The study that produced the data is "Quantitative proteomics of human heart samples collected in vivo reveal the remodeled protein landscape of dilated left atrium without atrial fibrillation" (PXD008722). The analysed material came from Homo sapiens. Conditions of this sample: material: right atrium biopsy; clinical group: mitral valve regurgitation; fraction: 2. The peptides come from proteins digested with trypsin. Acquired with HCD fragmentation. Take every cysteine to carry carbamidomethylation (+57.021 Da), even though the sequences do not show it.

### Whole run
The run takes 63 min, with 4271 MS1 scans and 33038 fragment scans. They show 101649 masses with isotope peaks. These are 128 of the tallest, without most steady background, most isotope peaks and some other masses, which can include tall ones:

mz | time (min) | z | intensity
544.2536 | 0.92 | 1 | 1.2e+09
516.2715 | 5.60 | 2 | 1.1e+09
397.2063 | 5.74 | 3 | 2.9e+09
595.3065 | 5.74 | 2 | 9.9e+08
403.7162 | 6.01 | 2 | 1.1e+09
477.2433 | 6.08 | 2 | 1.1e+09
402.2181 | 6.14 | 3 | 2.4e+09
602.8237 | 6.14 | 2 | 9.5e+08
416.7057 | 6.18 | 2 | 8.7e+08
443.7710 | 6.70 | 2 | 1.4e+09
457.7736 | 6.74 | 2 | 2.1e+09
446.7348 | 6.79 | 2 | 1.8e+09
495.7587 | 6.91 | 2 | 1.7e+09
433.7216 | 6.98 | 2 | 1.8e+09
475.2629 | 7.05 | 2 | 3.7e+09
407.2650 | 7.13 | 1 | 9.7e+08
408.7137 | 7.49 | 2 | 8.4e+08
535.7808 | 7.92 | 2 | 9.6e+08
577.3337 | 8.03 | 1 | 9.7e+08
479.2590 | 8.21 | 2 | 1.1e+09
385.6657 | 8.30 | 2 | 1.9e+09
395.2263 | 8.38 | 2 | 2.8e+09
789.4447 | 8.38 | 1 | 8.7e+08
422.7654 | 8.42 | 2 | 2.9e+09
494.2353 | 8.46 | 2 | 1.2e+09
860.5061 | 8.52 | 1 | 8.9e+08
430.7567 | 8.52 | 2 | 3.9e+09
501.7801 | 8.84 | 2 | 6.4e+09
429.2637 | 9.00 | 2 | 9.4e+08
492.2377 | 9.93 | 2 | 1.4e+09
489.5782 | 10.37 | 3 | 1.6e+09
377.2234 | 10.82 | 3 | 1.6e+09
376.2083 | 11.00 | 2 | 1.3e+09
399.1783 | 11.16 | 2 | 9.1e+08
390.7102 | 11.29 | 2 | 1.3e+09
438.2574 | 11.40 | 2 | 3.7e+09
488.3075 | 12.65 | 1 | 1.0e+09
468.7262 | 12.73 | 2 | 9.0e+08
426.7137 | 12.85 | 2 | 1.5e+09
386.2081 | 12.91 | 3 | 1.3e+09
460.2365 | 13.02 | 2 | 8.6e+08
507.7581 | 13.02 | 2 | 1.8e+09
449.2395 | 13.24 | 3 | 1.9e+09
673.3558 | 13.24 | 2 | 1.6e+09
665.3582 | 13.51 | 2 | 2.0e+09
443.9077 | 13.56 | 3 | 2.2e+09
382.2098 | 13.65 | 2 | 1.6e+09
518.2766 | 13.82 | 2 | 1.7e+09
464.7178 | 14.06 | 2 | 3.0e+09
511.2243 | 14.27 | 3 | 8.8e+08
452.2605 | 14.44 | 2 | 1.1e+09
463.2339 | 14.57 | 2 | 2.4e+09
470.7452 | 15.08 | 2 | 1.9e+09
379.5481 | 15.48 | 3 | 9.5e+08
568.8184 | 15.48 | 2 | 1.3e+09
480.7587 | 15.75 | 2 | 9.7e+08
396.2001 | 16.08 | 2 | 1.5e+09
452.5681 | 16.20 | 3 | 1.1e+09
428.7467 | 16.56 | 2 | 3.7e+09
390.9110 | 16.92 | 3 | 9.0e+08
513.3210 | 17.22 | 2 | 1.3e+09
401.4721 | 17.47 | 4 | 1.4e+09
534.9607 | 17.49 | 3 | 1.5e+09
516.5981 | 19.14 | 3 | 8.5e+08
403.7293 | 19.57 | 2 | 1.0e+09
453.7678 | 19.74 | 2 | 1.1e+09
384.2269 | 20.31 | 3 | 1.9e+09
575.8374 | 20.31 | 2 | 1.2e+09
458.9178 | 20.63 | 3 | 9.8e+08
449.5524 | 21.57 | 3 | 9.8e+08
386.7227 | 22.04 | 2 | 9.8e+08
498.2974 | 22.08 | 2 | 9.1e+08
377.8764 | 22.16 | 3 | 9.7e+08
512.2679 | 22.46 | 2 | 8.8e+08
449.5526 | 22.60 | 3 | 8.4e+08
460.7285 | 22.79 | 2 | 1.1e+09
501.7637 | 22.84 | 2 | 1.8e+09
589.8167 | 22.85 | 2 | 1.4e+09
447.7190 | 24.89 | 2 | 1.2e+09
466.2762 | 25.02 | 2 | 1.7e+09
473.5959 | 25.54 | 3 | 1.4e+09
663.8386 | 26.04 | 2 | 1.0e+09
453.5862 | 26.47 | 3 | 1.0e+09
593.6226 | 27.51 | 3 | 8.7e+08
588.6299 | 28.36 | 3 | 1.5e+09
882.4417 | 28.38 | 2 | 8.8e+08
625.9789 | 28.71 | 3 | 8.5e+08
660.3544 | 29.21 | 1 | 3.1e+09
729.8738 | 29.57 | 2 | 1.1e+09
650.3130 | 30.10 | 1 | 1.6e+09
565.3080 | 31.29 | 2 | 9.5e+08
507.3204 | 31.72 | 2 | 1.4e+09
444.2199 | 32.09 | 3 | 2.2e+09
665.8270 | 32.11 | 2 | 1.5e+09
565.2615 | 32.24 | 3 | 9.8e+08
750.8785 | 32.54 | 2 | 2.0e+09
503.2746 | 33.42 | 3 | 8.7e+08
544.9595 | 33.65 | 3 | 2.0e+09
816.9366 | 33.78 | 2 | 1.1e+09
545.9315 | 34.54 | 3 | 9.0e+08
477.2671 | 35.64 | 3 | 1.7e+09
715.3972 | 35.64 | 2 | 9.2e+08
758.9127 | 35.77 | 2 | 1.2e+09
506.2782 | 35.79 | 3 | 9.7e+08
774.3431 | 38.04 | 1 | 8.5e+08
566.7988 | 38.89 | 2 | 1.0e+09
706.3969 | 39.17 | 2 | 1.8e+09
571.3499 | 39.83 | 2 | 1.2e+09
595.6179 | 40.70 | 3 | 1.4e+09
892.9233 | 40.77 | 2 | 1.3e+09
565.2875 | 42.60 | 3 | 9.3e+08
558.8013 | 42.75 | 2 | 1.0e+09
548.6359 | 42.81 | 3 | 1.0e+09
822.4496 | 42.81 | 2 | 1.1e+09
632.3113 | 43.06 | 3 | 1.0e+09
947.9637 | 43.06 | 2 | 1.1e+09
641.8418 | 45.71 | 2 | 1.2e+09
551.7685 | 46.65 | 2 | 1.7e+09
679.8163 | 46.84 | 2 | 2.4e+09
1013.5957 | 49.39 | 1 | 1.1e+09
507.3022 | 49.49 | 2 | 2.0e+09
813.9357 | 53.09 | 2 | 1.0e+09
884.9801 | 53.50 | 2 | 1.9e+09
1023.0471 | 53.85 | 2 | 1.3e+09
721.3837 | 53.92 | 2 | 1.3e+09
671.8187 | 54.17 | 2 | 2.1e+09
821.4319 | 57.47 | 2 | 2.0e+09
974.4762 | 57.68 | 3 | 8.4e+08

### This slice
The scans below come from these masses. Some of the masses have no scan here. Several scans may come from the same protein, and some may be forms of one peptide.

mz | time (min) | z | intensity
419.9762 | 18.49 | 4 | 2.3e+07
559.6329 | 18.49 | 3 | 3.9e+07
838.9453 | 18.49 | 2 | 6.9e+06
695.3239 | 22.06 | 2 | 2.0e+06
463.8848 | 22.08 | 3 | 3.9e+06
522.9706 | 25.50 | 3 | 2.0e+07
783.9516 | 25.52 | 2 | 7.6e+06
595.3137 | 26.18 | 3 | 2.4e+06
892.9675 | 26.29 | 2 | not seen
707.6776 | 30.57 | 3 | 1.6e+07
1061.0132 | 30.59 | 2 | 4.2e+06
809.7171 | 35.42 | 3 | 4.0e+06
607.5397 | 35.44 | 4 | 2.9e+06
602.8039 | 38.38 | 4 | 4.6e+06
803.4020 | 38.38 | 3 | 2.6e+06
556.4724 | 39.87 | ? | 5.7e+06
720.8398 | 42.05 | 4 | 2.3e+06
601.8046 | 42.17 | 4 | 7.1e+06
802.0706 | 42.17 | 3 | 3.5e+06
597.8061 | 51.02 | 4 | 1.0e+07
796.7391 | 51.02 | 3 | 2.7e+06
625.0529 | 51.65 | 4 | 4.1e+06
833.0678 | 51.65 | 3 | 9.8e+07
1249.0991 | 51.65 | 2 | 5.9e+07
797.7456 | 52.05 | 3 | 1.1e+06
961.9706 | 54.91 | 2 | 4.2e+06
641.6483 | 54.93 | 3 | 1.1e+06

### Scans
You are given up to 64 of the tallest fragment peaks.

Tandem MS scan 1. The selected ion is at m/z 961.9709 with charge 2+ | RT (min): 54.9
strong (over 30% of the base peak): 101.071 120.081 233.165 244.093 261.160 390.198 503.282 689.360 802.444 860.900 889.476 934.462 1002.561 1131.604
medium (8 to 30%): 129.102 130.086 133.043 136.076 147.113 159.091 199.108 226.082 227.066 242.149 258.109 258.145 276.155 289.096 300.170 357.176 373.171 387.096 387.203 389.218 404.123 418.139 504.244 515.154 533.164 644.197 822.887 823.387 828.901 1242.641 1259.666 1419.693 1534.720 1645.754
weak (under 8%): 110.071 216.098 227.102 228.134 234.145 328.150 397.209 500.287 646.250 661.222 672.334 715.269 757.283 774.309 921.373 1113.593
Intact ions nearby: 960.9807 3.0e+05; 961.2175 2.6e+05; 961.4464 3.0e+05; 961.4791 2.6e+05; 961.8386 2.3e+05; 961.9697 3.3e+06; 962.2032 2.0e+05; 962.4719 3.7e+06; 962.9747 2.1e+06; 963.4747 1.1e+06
Ion assignments:
* 147.113 = y1 +K
* 276.155 = y2 +E
* 390.198 = y3 +N
* 503.282 = y4 +I
* 689.360 = y5 +W
* 802.444 = y6 +L
* 889.476 = y7 +S
* 1002.561 = y8 +L
* 1131.604 = y9 +E
* 1259.666 = y10 +Q
* 1419.693 = y11 +C
* 1534.720 = y12 +D
* 261.160 = b2 +FL
* 389.218 = b3 +Q
* 504.244 = b4 +D
* 921.373 = b7 +CQE
* 129.102 = y1-H2O
* 130.086 = y1-NH3
* 258.145 = y2-H2O
* 373.171 = y3-NH3
* 672.334 = y5-NH3
* 1113.593 = y9-H2O
* 1242.641 = y10-NH3
* 1645.754 = y13-NH3
* 822.887 = y13-H2O 2+
* 233.165 = a2
* 216.098 = internal QD-CO
* 228.134 = internal IN
* 242.149 = internal LQ
* 244.093 = internal QD
* 258.109 = internal QE
* 289.096 = internal CQ
* 300.170 = internal LW
* 357.176 = internal LQD
* 387.203 = internal SLW
* 404.123 = internal QDC
* 418.139 = internal CQE
* 500.287 = internal LSLW
* 533.164 = internal DCQE
* 101.071 = immonium Q
* 120.081 = immonium F
* 133.043 = immonium C(cam)
* 159.091 = immonium W
* 823.387 = y13-H2O 2+ iso1
Peptide call: FLQDCQELSLWINEK
ID confidence: high, 99%
Protein: Spectrin beta chain, non-erythrocytic 1 (SPTBN1, Q01082)

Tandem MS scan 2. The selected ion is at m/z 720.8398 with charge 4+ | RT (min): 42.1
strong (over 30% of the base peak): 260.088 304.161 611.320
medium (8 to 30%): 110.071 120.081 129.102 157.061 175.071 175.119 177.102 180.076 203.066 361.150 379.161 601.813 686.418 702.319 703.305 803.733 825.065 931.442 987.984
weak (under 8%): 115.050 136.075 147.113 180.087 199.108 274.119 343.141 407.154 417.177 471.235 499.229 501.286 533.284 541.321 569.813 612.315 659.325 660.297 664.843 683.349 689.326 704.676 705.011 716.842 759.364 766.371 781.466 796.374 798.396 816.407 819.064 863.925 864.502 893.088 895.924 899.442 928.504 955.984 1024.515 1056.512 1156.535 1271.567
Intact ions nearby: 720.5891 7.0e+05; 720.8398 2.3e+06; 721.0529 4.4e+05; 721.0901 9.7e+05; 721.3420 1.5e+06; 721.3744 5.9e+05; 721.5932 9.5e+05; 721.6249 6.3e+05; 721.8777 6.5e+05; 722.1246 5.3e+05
Ion assignments:
* 175.119 = y1 +R
* 781.466 = y7
* 928.504 = y8 +M(+15.99)
* 533.284 = y9 2+ +H
* 601.813 = y10 2+ +H
* 659.325 = y11 2+ +D
* 716.842 = y12 2+ +D
* 766.371 = y13 2+ +V
* 895.924 = y15 2+ +CV
* 931.442 = y16 2+ +A
* 987.984 = y17 2+ +L
* 1056.512 = y18 2+ +H
* 704.676 = y18 3+
* 825.065 = y21 3+ +PTY
* 893.088 = y23 3+ +GF
* 203.066 = b2 +SD
* 260.088 = b3 +G
* 407.154 = b4 +F
* 864.502 = y8-CH4SO
* 501.286 = y9-CH4SO 2+
* 569.813 = y10-CH4SO 2+
* 863.925 = y15-CH4SO 2+
* 899.442 = y16-CH4SO 2+
* 955.984 = y17-CH4SO 2+
* 1024.515 = y18-CH4SO 2+
* 175.071 = a2
* 379.161 = a4
* 417.177 = internal DGFP
* 499.229 = internal PTYH
* 612.315 = internal PTYHL
* 683.349 = internal PTYHLA
* 110.071 = immonium H
* 120.081 = immonium F
* 136.075 = immonium Y
* 705.011 = y18 3+ iso1
Peptide call: SDGFPTYHLACVVDDHHM(+15.99)GISHVLR selected as M+1
ID confidence: high, 99%
Protein: Nondiscriminating glutamyl-tRNA synthetase EARS2, mitochondrial (EARS2, Q5JPH6)

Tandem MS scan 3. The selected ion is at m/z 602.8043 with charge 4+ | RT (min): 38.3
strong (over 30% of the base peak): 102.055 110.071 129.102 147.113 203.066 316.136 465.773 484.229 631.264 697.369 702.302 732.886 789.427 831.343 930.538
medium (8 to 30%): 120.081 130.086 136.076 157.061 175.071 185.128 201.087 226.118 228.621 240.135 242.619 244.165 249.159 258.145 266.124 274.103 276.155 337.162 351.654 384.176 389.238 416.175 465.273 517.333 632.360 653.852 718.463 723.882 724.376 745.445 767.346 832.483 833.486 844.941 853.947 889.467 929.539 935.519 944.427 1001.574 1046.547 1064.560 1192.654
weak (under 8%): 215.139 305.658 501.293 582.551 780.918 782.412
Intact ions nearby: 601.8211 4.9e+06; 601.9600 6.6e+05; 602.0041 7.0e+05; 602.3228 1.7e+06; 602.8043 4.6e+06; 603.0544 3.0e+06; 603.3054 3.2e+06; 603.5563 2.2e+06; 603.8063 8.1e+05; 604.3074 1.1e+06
Ion assignments:
* 147.113 = y1 +K
* 276.155 = y2 +E
* 389.238 = y3 +I
* 517.333 = y4 +K
* 632.360 = y5 +D
* 745.445 = y6 +L
* 935.519 = y7 +W(+3.99)
* 1064.560 = y8 +E
* 1192.654 = y9 +K
* 653.852 = y10 2+ +N
* 697.369 = y11 2+ +S
* 732.886 = y12 2+ +A
* 789.427 = y13 2+ +L
* 853.947 = y14 2+ +E
* 889.467 = y15 2+ +A
* 266.124 = b2 +HQ
* 337.162 = b3 +A
* 484.229 = b4 +F
* 242.619 = b4 2+
* 631.264 = b5 +M(+15.99)
* 316.136 = b5 2+
* 702.302 = b6 +A
* 351.654 = b6 2+
* 831.343 = b7 +E
* 416.175 = b7 2+
* 944.427 = b8 +L
* 129.102 = y1-H2O
* 130.086 = y1-NH3
* 258.145 = y2-H2O
* 1046.547 = y8-H2O
* 723.882 = y12-H2O 2+
* 724.376 = y12-NH3 2+
* 780.918 = y13-NH3 2+
* 844.941 = y14-H2O 2+
* 767.346 = b7-CH4SO
* 185.128 = internal LA
* 201.087 = internal AE
* 102.055 = immonium E
* 110.071 = immonium H
* 120.081 = immonium F
Peptide call: HQAFM(+15.99)AELASNKEW(+3.99)LDKIEK
ID confidence: fairly high, 90%
Protein: Spectrin beta chain, non-erythrocytic 1 (SPTBN1, Q01082)

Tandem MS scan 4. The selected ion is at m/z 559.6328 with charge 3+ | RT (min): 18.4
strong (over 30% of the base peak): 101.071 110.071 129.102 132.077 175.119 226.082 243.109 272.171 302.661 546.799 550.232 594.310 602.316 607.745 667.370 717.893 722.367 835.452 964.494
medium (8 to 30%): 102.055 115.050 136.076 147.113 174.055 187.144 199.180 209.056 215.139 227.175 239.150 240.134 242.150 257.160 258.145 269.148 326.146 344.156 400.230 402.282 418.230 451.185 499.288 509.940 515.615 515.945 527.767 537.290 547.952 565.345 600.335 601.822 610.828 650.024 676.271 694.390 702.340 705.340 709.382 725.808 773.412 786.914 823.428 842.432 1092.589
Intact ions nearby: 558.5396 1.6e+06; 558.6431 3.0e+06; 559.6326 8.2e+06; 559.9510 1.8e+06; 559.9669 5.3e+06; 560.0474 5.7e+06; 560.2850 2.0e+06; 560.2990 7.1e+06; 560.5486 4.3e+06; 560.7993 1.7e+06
Ion assignments:
* 175.119 = y1 +R
* 272.171 = y2 +P
* 400.230 = y3 +Q
* 537.290 = y4 +H
* 269.148 = y4 2+
* 594.310 = y5 +G
* 722.367 = y6 +Q
* 835.452 = y7 +I
* 418.230 = y7 2+
* 964.494 = y8 +E
* 1092.589 = y9 +K
* 546.799 = y9 2+
* 610.828 = y10 2+ +Q
* 667.370 = y11 2+ +L
* 717.893 = y12 2+ +T
* 243.109 = b2 +NQ
* 344.156 = b3 +T
* 842.432 = b7
* 705.340 = y6-NH3
* 601.822 = y10-H2O 2+
* 602.316 = y10-NH3 2+
* 709.382 = y12-NH3 2+
* 773.412 = y13-NH3 2+
* 226.082 = b2-NH3
* 326.146 = b3-H2O
* 187.144 = internal TL-CO
* 215.139 = internal TL
* 240.134 = internal KE-H2O
* 242.150 = internal LQ
* 257.160 = internal QK
* 258.145 = internal KE
* 499.288 = internal LQKE
* 101.071 = immonium Q
* 102.055 = immonium E
* 110.071 = immonium H
Peptide call: NQTLQKEIQGHQPR
ID confidence: high, 99%
Protein: Spectrin beta chain, non-erythrocytic 1 (SPTBN1, Q01082)

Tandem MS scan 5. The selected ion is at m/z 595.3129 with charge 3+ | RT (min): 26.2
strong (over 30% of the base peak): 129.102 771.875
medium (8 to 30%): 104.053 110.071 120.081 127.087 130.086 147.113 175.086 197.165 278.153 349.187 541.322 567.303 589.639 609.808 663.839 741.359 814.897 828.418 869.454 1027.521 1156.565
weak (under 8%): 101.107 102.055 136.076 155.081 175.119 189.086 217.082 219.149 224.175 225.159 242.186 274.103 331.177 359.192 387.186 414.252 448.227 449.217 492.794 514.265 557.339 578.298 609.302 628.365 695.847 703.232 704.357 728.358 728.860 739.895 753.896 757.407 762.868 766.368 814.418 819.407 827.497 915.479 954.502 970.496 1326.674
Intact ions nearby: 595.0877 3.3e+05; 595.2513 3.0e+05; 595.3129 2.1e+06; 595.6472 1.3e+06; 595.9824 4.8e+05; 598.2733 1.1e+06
Ion assignments:
* 147.113 = y1 +K
* 278.153 = y2 +M
* 578.298 = y5 +SNV
* 741.359 = y6 +Y
* 869.454 = y7 +K
* 970.496 = y8 +T
* 1027.521 = y9 +G
* 514.265 = y9 2+
* 1156.565 = y10 +E
* 1326.674 = y12 +GL
* 663.839 = y12 2+
* 728.358 = y13 2+ +E
* 771.875 = y14 2+ +S
* 828.418 = y15 2+ +L
* 242.186 = b2 +KL
* 628.365 = b6
* 757.407 = b7 +E
* 915.479 = b9 +GT
* 704.357 = b13 2+
* 753.896 = b14 2+ +V
* 819.407 = b15 2+ +M
* 129.102 = y1-H2O
* 130.086 = y1-NH3
* 762.868 = y14-H2O 2+
* 224.175 = b2-H2O
* 225.159 = b2-NH3
* 695.847 = b13-NH3 2+
* 101.107 = a1
* 589.639 = precursor-NH3 3+
* 189.086 = internal SE-CO
* 217.082 = internal SE
* 274.103 = internal SEG
* 387.186 = internal LSEG
* 102.055 = immonium E
* 104.053 = immonium M
* 136.076 = immonium Y
* 728.860 = y13 2+ iso1
Peptide call: KLSEGLEGTKYSNVMK
ID confidence: high, 99%
Protein: Nondiscriminating glutamyl-tRNA synthetase EARS2, mitochondrial (EARS2, Q5JPH6)

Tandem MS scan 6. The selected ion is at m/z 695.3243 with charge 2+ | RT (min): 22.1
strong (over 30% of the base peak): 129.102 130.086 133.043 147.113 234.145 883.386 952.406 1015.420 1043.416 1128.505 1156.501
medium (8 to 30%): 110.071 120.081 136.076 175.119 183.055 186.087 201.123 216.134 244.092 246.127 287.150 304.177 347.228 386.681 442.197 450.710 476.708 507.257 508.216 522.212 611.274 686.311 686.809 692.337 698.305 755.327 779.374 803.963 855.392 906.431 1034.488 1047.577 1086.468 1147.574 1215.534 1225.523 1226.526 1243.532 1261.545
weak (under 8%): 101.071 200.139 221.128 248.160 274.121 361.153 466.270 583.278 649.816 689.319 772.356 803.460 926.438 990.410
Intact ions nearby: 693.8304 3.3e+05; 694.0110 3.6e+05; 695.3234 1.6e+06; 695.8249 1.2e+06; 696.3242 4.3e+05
Ion assignments:
* 147.113 = y1 +K
* 234.145 = y2 +S
* 347.228 = y3 +I
* 507.257 = y4 +C
* 692.337 = y6 +GQ
* 779.374 = y7 +S
* 926.438 = y8 +F
* 1086.468 = y9 +C
* 304.177 = b2 +FR
* 611.274 = b4 +CF
* 698.305 = b5 +S
* 755.327 = b6 +G
* 883.386 = b7 +Q
* 442.197 = b7 2+
* 1043.416 = b8 +C
* 522.212 = b8 2+
* 1156.501 = b9 +I
* 1243.532 = b10 +S
* 129.102 = y1-H2O
* 130.086 = y1-NH3
* 216.134 = y2-H2O
* 287.150 = b2-NH3
* 1225.523 = b10-H2O
* 583.278 = a4
* 855.392 = a7
* 1015.420 = a8
* 1128.505 = a9
* 1215.534 = a10
* 686.311 = precursor-H2O 2+
* 686.809 = precursor-NH3 2+
* 186.087 = internal GQ
* 201.123 = internal IS
* 246.127 = internal CI-CO
* 274.121 = internal CI
* 361.153 = internal CIS
* 101.071 = immonium Q
* 120.081 = immonium F
* 133.043 = immonium C(cam)
* 1226.526 = b10-H2O iso1
Peptide call: FRCFSGQCISK
ID confidence: high, 99%
Protein: Complement component C7 (C7, P10643)

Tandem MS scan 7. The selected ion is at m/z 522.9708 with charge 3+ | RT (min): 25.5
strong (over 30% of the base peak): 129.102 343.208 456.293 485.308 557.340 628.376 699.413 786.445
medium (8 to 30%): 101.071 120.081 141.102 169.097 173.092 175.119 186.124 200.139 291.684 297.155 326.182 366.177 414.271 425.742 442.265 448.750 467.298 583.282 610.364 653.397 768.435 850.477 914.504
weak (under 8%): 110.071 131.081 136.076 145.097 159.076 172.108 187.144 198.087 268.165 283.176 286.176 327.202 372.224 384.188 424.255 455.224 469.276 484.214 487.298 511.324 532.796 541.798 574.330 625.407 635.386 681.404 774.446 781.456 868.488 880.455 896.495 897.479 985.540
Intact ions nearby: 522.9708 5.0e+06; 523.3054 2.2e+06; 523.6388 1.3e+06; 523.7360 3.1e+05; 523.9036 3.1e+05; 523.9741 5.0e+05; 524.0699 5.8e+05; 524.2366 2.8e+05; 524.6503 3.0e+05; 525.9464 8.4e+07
Ion assignments:
* 175.119 = y1 +R
* 343.208 = y3 +PA
* 172.108 = y3 2+
* 456.293 = y4 +L
* 557.340 = y5 +T
* 628.376 = y6 +A
* 699.413 = y7 +A
* 786.445 = y8 +S
* 914.504 = y9 +Q
* 985.540 = y10 +A
* 541.798 = y11 2+ +P
* 200.139 = b2 +AK
* 372.224 = b4 +TA
* 485.308 = b5 +L
* 291.684 = b6 2+ +P
* 653.397 = b7 +A
* 327.202 = b7 2+
* 781.456 = b8 +Q
* 868.488 = b9 +S
* 326.182 = y3-NH3
* 610.364 = y6-H2O
* 681.404 = y7-H2O
* 768.435 = y8-H2O
* 896.495 = y9-H2O
* 897.479 = y9-NH3
* 448.750 = y9-H2O 2+
* 532.796 = y11-H2O 2+
* 283.176 = b3-H2O
* 467.298 = b5-H2O
* 635.386 = b7-H2O
* 850.477 = b9-H2O
* 425.742 = b9-H2O 2+
* 625.407 = a7
* 131.081 = internal SA-CO
* 141.102 = internal PA-CO
* 145.097 = internal TA-CO
* 159.076 = internal SA
* 169.097 = internal PA
* 173.092 = internal TA
* 268.165 = internal TAL-H2O
* 286.176 = internal TAL
* 297.155 = internal PAQ
* 384.188 = internal PAQS
* 414.271 = internal KTAL
* 455.224 = internal PAQSA
* 101.071 = immonium Q
Peptide call: AKTALPAQSAATLPAR
ID confidence: high, 99%
Protein: Spectrin beta chain, non-erythrocytic 1 (SPTBN1, Q01082)

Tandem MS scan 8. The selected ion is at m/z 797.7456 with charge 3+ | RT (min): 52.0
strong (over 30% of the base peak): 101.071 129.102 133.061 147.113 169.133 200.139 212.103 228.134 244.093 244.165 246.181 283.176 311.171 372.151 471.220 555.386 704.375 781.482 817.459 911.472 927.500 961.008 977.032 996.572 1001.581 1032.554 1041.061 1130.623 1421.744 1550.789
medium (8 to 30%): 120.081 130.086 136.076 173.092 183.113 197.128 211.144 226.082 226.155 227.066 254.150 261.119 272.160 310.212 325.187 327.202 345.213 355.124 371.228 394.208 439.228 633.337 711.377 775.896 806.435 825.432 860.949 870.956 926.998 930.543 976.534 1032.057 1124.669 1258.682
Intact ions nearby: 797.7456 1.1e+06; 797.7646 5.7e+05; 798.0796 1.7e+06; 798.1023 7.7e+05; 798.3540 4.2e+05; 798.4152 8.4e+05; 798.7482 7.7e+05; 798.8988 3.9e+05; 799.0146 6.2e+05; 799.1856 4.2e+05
Ion assignments:
* 147.113 = y1 +K
* 244.165 = y2 +P
* 345.213 = y3 +T
* 633.337 = y5 +CK
* 704.375 = y6 +A
* 817.459 = y7 +L
* 930.543 = y8 +I
* 1001.581 = y9 +A
* 1130.623 = y10 +E
* 1258.682 = y11 +Q
* 1421.744 = y12 +Y
* 711.377 = y12 2+
* 1550.789 = y13 +E
* 775.896 = y13 2+
* 825.432 = y14 2+ +V
* 860.949 = y15 2+ +A
* 911.472 = y16 2+ +T
* 961.008 = y17 2+ +V
* 244.093 = b2 +DQ
* 372.151 = b3 +Q
* 471.220 = b4 +V
* 129.102 = y1-H2O
* 130.086 = y1-NH3
* 226.155 = y2-H2O
* 327.202 = y3-H2O
* 226.082 = b2-H2O
* 227.066 = b2-NH3
* 355.124 = b3-NH3
* 173.092 = internal TA
* 200.139 = internal QV-CO
* 228.134 = internal QV
* 254.150 = internal VTA-H2O
* 272.160 = internal VTA
* 371.228 = internal VVTA
* 101.071 = immonium Q
* 136.076 = immonium Y
Peptide call: DQQVVTAVEYQEAILACKTPK
ID confidence: high, 99%
Protein: Junctional adhesion molecule B (JAM2, P57087)

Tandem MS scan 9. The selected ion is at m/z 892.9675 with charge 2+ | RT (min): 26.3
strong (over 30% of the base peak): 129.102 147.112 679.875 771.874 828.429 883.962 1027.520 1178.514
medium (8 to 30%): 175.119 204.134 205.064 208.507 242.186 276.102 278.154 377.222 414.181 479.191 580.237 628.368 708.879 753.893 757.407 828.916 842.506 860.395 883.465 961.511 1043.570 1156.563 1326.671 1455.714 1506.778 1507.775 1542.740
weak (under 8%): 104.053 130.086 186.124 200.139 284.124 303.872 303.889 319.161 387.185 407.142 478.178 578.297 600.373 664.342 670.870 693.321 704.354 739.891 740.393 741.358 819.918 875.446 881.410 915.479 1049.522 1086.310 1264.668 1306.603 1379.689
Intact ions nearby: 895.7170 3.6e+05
Ion assignments:
* 147.112 = y1 +K
* 278.154 = y2 +M
* 377.222 = y3 +V
* 578.297 = y5 +SN
* 741.358 = y6 +Y
* 1027.520 = y9 +GTK
* 1156.563 = y10 +E
* 1326.671 = y12 +GL
* 1455.714 = y13 +E
* 1542.740 = y14 +S
* 771.874 = y14 2+
* 242.186 = b2 +KL
* 628.368 = b6
* 757.407 = b7 +E
* 915.479 = b9 +GT
* 1043.570 = b10 +K
* 704.354 = b13 2+ +YSN
* 1506.778 = b14 +V
* 753.893 = b14 2+
* 129.102 = y1-H2O
* 130.086 = y1-NH3
* 600.373 = a6
* 883.465 = precursor-H2O 2+
* 387.185 = internal LSEG
* 104.053 = immonium M
* 883.962 = precursor-H2O 2+ iso1
* 1507.775 = b14 iso1
Peptide call: KLSEGLEGTKYSNVMK selected as M+1
ID confidence: high, 99%
Protein: Nondiscriminating glutamyl-tRNA synthetase EARS2, mitochondrial (EARS2, Q5JPH6)

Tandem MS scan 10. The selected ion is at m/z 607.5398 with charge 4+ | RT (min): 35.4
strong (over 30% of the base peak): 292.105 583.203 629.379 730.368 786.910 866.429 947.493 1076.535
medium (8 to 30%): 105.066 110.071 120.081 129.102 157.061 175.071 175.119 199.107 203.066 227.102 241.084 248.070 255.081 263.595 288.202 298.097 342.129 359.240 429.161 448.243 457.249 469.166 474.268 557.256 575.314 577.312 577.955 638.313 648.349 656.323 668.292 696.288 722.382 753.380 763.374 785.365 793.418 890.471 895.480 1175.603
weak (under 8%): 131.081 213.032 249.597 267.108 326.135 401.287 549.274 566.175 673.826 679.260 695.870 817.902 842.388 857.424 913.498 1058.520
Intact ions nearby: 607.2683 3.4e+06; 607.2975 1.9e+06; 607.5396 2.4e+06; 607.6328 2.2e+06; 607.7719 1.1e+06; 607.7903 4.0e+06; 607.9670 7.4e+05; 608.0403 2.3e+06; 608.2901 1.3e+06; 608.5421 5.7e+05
Ion assignments:
* 175.119 = y1 +R
* 288.202 = y2 +I
* 359.240 = y3 +A
* 474.268 = y4 +D
* 575.314 = y5 +T
* 722.382 = y6 +F
* 793.418 = y7 +A
* 890.471 = y8 +P
* 947.493 = y9 +G
* 1076.535 = y10 +E
* 1175.603 = y11 +V
* 695.870 = y13 2+ +SK
* 753.380 = y14 2+ +D
* 817.902 = y15 2+ +E
* 866.429 = y16 2+ +P
* 577.955 = y16 3+
* 298.097 = b2 +HC
* 263.595 = b4 2+ +NN
* 583.203 = b5 +G
* 292.105 = b5 2+
* 696.288 = b6 +I
* 1058.520 = y10-H2O
* 857.424 = y16-H2O 2+
* 255.081 = b4-NH3 2+
* 566.175 = b5-NH3
* 679.260 = b6-NH3
* 668.292 = a6
* 175.071 = internal DS-CO
* 199.107 = internal PE-CO
* 203.066 = internal DS
* 227.102 = internal PE
* 342.129 = internal PED
* 429.161 = internal PEDS
* 557.256 = internal PEDSK
* 656.323 = internal PEDSKV
* 110.071 = immonium H
* 120.081 = immonium F
Peptide call: HCNNGIPEDSKVEGPAFTDAIR
ID confidence: high, 99%
Protein: Protein Niban 2 (NIBAN2, Q96TA1)

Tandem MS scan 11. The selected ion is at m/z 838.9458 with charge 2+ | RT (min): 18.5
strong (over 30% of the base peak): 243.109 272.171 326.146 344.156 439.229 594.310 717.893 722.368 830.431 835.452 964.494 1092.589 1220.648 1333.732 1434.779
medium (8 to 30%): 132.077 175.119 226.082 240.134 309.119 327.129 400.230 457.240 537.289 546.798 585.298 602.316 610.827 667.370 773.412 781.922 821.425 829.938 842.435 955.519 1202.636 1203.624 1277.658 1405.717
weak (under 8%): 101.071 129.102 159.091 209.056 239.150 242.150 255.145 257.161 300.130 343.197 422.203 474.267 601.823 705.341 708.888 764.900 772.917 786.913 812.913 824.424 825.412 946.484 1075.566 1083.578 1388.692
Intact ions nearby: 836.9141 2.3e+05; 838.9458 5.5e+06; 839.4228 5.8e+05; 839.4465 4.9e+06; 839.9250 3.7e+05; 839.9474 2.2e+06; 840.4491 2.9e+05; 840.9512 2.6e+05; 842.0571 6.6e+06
Same neutral mass as scan 4, at another charge and at about the same time. The peaks in common include scan 4's y6, y7, y8, y9, y9 2+, y10 2+, y11 2+ and y12 2+.
Ion assignments:
* 175.119 = y1 +R
* 272.171 = y2 +P
* 400.230 = y3 +Q
* 537.289 = y4 +H
* 594.310 = y5 +G
* 722.368 = y6 +Q
* 835.452 = y7 +I
* 964.494 = y8 +E
* 1092.589 = y9 +K
* 546.798 = y9 2+
* 1220.648 = y10 +Q
* 610.827 = y10 2+
* 1333.732 = y11 +L
* 667.370 = y11 2+
* 1434.779 = y12 +T
* 717.893 = y12 2+
* 781.922 = y13 2+ +Q
* 243.109 = b2 +NQ
* 344.156 = b3 +T
* 457.240 = b4 +L
* 585.298 = b5 +Q
* 842.435 = b7 +KE
* 955.519 = b8 +I
* 1083.578 = b9 +Q
* 1277.658 = b11 +GH
* 1405.717 = b12 +Q
* 255.145 = y2-NH3
* 705.341 = y6-NH3
* 946.484 = y8-H2O
* 1075.566 = y9-NH3
* 1202.636 = y10-H2O
* 1203.624 = y10-NH3
* 601.823 = y10-H2O 2+
* 602.316 = y10-NH3 2+
* 708.888 = y12-H2O 2+
* 772.917 = y13-H2O 2+
* 773.412 = y13-NH3 2+
* 226.082 = b2-NH3
* 326.146 = b3-H2O
* 327.129 = b3-NH3
* 439.229 = b4-H2O
* 824.424 = b7-H2O
* 825.412 = b7-NH3
* 1388.692 = b12-NH3
* 829.938 = precursor-H2O 2+
* 830.431 = precursor-NH3 2+
* 242.150 = internal LQ
* 257.161 = internal QK
* 343.197 = internal QTL
* 101.071 = immonium Q
Peptide call: NQTLQKEIQGHQPR
ID confidence: high, 99%
Protein: Spectrin beta chain, non-erythrocytic 1 (SPTBN1, Q01082)

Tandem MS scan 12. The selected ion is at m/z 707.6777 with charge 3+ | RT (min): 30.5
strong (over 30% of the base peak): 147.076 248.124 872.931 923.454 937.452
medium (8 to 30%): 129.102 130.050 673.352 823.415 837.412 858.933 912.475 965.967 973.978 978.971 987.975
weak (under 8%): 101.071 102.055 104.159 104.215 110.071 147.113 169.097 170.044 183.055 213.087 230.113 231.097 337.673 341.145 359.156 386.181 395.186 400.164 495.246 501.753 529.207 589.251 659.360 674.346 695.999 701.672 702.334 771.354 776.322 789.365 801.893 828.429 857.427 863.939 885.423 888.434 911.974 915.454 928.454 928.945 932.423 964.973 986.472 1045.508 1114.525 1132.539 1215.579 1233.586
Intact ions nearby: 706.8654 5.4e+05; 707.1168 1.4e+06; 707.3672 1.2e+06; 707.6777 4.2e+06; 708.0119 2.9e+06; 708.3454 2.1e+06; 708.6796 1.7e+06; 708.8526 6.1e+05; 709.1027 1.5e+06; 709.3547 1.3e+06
Ion assignments:
* 147.076 = y1 +Q
* 248.124 = y2 +T
* 776.322 = y7
* 932.423 = y8 +R
* 1045.508 = y9 +I
* 1132.539 = y10 +S
* 1233.586 = y11 +T
* 589.251 = b5
* 702.334 = b6 +I
* 789.365 = b7 +S
* 395.186 = b7 2+
* 888.434 = b8 +V
* 495.246 = b9 2+ +T
* 673.352 = b12 2+ +SIR
* 801.893 = b14 2+ +PC
* 837.412 = b15 2+ +A
* 872.931 = b16 2+ +A
* 937.452 = b17 2+ +E
* 987.975 = b18 2+ +T
* 130.050 = y1-NH3
* 230.113 = y2-H2O
* 231.097 = y2-NH3
* 359.156 = y3-H2O
* 1114.525 = y10-H2O
* 1215.579 = y11-H2O
* 771.354 = b7-H2O
* 386.181 = b7-H2O 2+
* 928.454 = b17-H2O 2+
* 928.945 = b17-NH3 2+
* 978.971 = b18-H2O 2+
* 701.672 = precursor-H2O 3+
* 400.164 = internal PCAA
* 529.207 = internal PCAAE
* 101.071 = immonium Q
* 102.055 = immonium E
Peptide call: CRGQSISVTSIRPCAAETQ
ID confidence: high, 99%
Protein: Complement component C7 (C7, P10643)

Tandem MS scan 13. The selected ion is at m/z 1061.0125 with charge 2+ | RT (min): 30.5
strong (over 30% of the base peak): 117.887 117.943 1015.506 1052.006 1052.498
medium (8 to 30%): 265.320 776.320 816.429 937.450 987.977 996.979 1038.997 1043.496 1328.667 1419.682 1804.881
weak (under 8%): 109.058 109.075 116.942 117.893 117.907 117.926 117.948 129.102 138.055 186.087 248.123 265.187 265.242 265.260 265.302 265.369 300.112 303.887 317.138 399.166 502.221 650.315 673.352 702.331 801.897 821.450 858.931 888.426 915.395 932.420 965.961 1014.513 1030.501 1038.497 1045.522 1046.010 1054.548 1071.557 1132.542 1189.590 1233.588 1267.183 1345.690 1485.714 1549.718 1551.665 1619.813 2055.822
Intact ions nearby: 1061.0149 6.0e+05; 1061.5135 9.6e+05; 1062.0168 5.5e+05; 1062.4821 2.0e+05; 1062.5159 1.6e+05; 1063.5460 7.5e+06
Same neutral mass as scan 12, at another charge and at about the same time. The peaks in common include scan 12's b17 2+, b18 2+, y2, y7, y8, y9, y10 and y11.
Ion assignments:
* 248.123 = y2 +TQ
* 776.320 = y7
* 932.420 = y8 +R
* 1045.522 = y9 +I
* 1132.542 = y10 +S
* 1233.588 = y11 +T
* 1419.682 = y13 +SV
* 1619.813 = y15 +SI
* 1804.881 = y17 +GQ
* 317.138 = b2 +CR
* 502.221 = b4 +GQ
* 702.331 = b6 +SI
* 888.426 = b8 +SV
* 1189.590 = b11 +TSI
* 1345.690 = b12 +R
* 673.352 = b12 2+
* 801.897 = b14 2+ +PC
* 937.450 = b17 2+ +AAE
* 987.977 = b18 2+ +T
* 915.395 = y8-NH3
* 300.112 = b2-NH3
* 1328.667 = b12-NH3
* 1052.006 = precursor-H2O 2+
* 1052.498 = precursor-NH3 2+
* 186.087 = internal GQ
Peptide call: CRGQSISVTSIRPCAAETQ
ID confidence: high, 99%
Protein: Complement component C7 (C7, P10643)

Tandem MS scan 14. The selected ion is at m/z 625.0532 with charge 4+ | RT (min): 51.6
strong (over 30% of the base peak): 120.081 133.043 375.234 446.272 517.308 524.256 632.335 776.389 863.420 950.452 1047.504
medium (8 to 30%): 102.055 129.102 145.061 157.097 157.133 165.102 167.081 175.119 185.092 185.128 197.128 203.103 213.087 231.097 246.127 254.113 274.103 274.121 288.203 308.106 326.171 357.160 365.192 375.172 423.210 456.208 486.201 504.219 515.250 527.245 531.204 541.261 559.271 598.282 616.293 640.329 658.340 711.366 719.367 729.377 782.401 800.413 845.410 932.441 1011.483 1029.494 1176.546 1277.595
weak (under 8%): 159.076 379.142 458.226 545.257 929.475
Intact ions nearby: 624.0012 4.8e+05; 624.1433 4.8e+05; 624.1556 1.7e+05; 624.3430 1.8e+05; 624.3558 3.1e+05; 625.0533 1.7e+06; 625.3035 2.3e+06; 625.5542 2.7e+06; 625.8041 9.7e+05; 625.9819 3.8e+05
Ion assignments:
* 175.119 = y1 +R
* 288.203 = y2 +I
* 375.234 = y3 +S
* 446.272 = y4 +A
* 517.308 = y5 +A
* 632.335 = y6 +D
* 719.367 = y7 +S
* 776.389 = y8 +G
* 863.420 = y9 +S
* 950.452 = y10 +S
* 1047.504 = y11 +P
* 524.256 = y11 2+
* 1176.546 = y12 +E
* 1277.595 = y13 +T
* 185.128 = b2 +LA
* 458.226 = b5 +SGE
* 559.271 = b6 +T
* 658.340 = b7 +V
* 729.377 = b8 +A
* 800.413 = b9 +A
* 845.410 = y9-H2O
* 423.210 = y9-H2O 2+
* 932.441 = y10-H2O
* 1029.494 = y11-H2O
* 515.250 = y11-H2O 2+
* 1011.483 = y20-H2O 2+
* 541.261 = b6-H2O
* 640.329 = b7-H2O
* 711.366 = b8-H2O
* 782.401 = b9-H2O
* 929.475 = b10-H2O
* 157.133 = a2
* 145.061 = internal SG
* 157.097 = internal PS-CO
* 159.076 = internal AS
* 167.081 = internal PS-H2O
* 185.092 = internal PS
* 203.103 = internal ET-CO
* 213.087 = internal ET-H2O
* 231.097 = internal ET
* 246.127 = internal CL-CO
* 274.103 = internal SGE
* 274.121 = internal CL
* 308.106 = internal FC
* 379.142 = internal AFC
* 531.204 = internal PSSGSD
* 102.055 = immonium E
* 120.081 = immonium F
* 133.043 = immonium C(cam)
Peptide call: LASGETVAAFCLTEPSSGSDAASIR
ID confidence: high, 99%
Protein: Very long-chain specific acyl-CoA dehydrogenase, mitochondrial (ACADVL, P49748)

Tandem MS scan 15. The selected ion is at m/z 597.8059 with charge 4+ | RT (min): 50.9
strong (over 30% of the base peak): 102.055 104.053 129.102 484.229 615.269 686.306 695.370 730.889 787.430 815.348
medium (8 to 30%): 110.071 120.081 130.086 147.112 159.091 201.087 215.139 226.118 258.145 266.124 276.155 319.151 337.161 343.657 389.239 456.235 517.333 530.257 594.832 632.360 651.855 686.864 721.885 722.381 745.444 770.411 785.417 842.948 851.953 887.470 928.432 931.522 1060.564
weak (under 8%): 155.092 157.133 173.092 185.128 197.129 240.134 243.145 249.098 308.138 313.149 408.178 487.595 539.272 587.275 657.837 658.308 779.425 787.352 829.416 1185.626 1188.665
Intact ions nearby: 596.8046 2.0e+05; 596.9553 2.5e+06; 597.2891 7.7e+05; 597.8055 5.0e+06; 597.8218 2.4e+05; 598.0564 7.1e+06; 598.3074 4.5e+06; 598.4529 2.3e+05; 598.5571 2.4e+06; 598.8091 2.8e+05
Against scan 3, the neutral mass is about 19.99 Da lighter. Shared peaks include that scan's b3, b4, y1, y2, y3, y4, y5 and y6.
Ion assignments:
* 147.112 = y1 +K
* 276.155 = y2 +E
* 389.239 = y3 +I
* 517.333 = y4 +K
* 632.360 = y5 +D
* 745.444 = y6 +L
* 931.522 = y7 +W
* 1060.564 = y8 +E
* 1188.665 = y9 +K
* 594.832 = y9 2+
* 651.855 = y10 2+ +N
* 695.370 = y11 2+ +S
* 730.889 = y12 2+ +A
* 487.595 = y12 3+
* 787.430 = y13 2+ +L
* 851.953 = y14 2+ +E
* 887.470 = y15 2+ +A
* 266.124 = b2 +HQ
* 337.161 = b3 +A
* 484.229 = b4 +F
* 615.269 = b5 +M
* 308.138 = b5 2+
* 686.306 = b6 +A
* 343.657 = b6 2+
* 815.348 = b7 +E
* 408.178 = b7 2+
* 928.432 = b8 +L
* 129.102 = y1-H2O
* 130.086 = y1-NH3
* 258.145 = y2-H2O
* 686.864 = y11-NH3 2+
* 721.885 = y12-H2O 2+
* 722.381 = y12-NH3 2+
* 842.948 = y14-H2O 2+
* 249.098 = b2-NH3
* 319.151 = b3-H2O
* 456.235 = a4
* 587.275 = a5
* 658.308 = a6
* 787.352 = a7
* 157.133 = internal LA-CO
* 173.092 = internal AE-CO
* 185.128 = internal LA
* 201.087 = internal AE
* 243.145 = internal NK
* 102.055 = immonium E
* 104.053 = immonium M
* 110.071 = immonium H
* 120.081 = immonium F
* 159.091 = immonium W
Peptide call: HQAFMAELASNKEWLDKIEK
ID confidence: high, 99%
Protein: Spectrin beta chain, non-erythrocytic 1 (SPTBN1, Q01082)

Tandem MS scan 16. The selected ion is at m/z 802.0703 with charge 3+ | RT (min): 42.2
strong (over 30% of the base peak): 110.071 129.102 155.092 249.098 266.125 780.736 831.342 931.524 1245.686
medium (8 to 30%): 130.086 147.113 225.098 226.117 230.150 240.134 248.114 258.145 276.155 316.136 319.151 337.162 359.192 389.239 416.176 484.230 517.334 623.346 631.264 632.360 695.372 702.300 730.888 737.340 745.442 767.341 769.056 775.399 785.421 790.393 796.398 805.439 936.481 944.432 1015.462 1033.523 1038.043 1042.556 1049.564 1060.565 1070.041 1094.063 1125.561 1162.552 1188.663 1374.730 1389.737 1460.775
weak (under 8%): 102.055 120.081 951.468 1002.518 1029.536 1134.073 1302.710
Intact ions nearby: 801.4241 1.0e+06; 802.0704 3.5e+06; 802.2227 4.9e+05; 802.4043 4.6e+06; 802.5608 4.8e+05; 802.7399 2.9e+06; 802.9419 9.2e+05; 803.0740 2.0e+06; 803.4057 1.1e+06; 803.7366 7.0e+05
Compared with scan 3, this peptide measures about 4.00 Da lighter. Recurring here: that scan's b7 2+, b8, y1, y2, y3, y4, y5 and y6. Shifted by that mass, divided by the ion's charge: scan 3's y7 to 931.524, y8 to 1060.565, y9 to 1188.663, y11 2+ to 695.372, y12 2+ to 730.888.
Ion assignments:
* 147.113 = y1 +K
* 276.155 = y2 +E
* 389.239 = y3 +I
* 517.334 = y4 +K
* 632.360 = y5 +D
* 745.442 = y6 +L
* 931.524 = y7 +W
* 1060.565 = y8 +E
* 1188.663 = y9 +K
* 1302.710 = y10 +N
* 1389.737 = y11 +S
* 695.372 = y11 2+
* 1460.775 = y12 +A
* 730.888 = y12 2+
* 1070.041 = y18 2+
* 1134.073 = y19 2+ +Q
* 266.125 = b2 +HQ
* 337.162 = b3 +A
* 484.230 = b4 +F
* 631.264 = b5 +M(+15.99)
* 316.136 = b5 2+
* 702.300 = b6 +A
* 831.342 = b7 +E
* 416.176 = b7 2+
* 944.432 = b8 +L
* 1015.462 = b9 +A
* 737.340 = b13 2+
* 129.102 = y1-H2O
* 130.086 = y1-NH3
* 258.145 = y2-H2O
* 1042.556 = y8-H2O
* 1038.043 = y18-CH4SO 2+
* 1125.561 = y19-NH3 2+
* 248.114 = b2-H2O
* 249.098 = b2-NH3
* 319.151 = b3-H2O
* 767.341 = b7-CH4SO
* 951.468 = b9-CH4SO
* 780.736 = precursor-CH4SO 3+
* 796.398 = precursor-NH3 3+
* 102.055 = immonium E
* 110.071 = immonium H
* 120.081 = immonium F
Peptide call: HQAFM(+15.99)AELASNKEWLDKIEK
ID confidence: high, 99%
Protein: Spectrin beta chain, non-erythrocytic 1 (SPTBN1, Q01082)

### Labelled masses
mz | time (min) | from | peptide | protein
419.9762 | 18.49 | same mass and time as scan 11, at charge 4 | NQTLQKEIQGHQPR | SPTBN1
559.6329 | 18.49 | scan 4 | NQTLQKEIQGHQPR | SPTBN1
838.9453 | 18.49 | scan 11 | NQTLQKEIQGHQPR | SPTBN1
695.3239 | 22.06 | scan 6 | FRCFSGQCISK | C7
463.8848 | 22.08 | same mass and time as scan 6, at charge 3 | FRCFSGQCISK | C7
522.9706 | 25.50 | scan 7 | AKTALPAQSAATLPAR | SPTBN1
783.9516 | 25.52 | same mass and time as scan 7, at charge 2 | AKTALPAQSAATLPAR | SPTBN1
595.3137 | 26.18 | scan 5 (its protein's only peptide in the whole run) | KLSEGLEGTKYSNVMK | EARS2 (rests on one peptide)
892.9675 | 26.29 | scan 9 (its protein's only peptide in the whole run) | KLSEGLEGTKYSNVMK selected as M+1 | EARS2 (rests on one peptide)
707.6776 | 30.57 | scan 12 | CRGQSISVTSIRPCAAETQ | C7
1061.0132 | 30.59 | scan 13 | CRGQSISVTSIRPCAAETQ | C7
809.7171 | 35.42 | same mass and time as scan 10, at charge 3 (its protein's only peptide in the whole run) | HCNNGIPEDSKVEGPAFTDAIR | NIBAN2 (rests on one peptide)
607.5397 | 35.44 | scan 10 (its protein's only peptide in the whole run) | HCNNGIPEDSKVEGPAFTDAIR | NIBAN2 (rests on one peptide)
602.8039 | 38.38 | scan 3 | HQAFM(+15.99)AELASNKEW(+3.99)LDKIEK | SPTBN1
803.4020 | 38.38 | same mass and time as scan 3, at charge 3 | HQAFM(+15.99)AELASNKEW(+3.99)LDKIEK | SPTBN1
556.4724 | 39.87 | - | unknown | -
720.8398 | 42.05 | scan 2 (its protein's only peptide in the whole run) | SDGFPTYHLACVVDDHHM(+15.99)GISHVLR selected as M+1 | EARS2 (rests on one peptide)
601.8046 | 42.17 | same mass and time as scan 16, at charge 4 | HQAFM(+15.99)AELASNKEWLDKIEK | SPTBN1
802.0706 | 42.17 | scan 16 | HQAFM(+15.99)AELASNKEWLDKIEK | SPTBN1
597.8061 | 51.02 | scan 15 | HQAFMAELASNKEWLDKIEK | SPTBN1
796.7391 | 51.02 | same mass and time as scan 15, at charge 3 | HQAFMAELASNKEWLDKIEK | SPTBN1
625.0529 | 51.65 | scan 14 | LASGETVAAFCLTEPSSGSDAASIR | ACADVL
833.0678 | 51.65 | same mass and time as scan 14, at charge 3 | LASGETVAAFCLTEPSSGSDAASIR | ACADVL
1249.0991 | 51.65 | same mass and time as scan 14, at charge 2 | LASGETVAAFCLTEPSSGSDAASIR | ACADVL
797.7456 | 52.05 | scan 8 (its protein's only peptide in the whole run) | DQQVVTAVEYQEAILACKTPK | JAM2 (rests on one peptide)
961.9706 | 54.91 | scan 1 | FLQDCQELSLWINEK | SPTBN1
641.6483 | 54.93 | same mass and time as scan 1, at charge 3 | FLQDCQELSLWINEK | SPTBN1

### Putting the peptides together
- Scans 1, 3, 4, 7, 11, 15 and 16: 4 peptides of Spectrin beta chain, non-erythrocytic 1 (SPTBN1, Q01082). These scans cover residues 1280-1294, 1316-1335, 1527-1540 and 2176-2191 of its 2364 residues.
- Scans 2, 5 and 9: 2 peptides of Nondiscriminating glutamyl-tRNA synthetase EARS2, mitochondrial (EARS2, Q5JPH6). These scans cover residues 222-246 and 471-486 of its 523 residues.
- Scans 6, 12 and 13: 2 peptides of Complement component C7 (C7, P10643). These scans cover residues 89-99 and 825-843 of its 843 residues.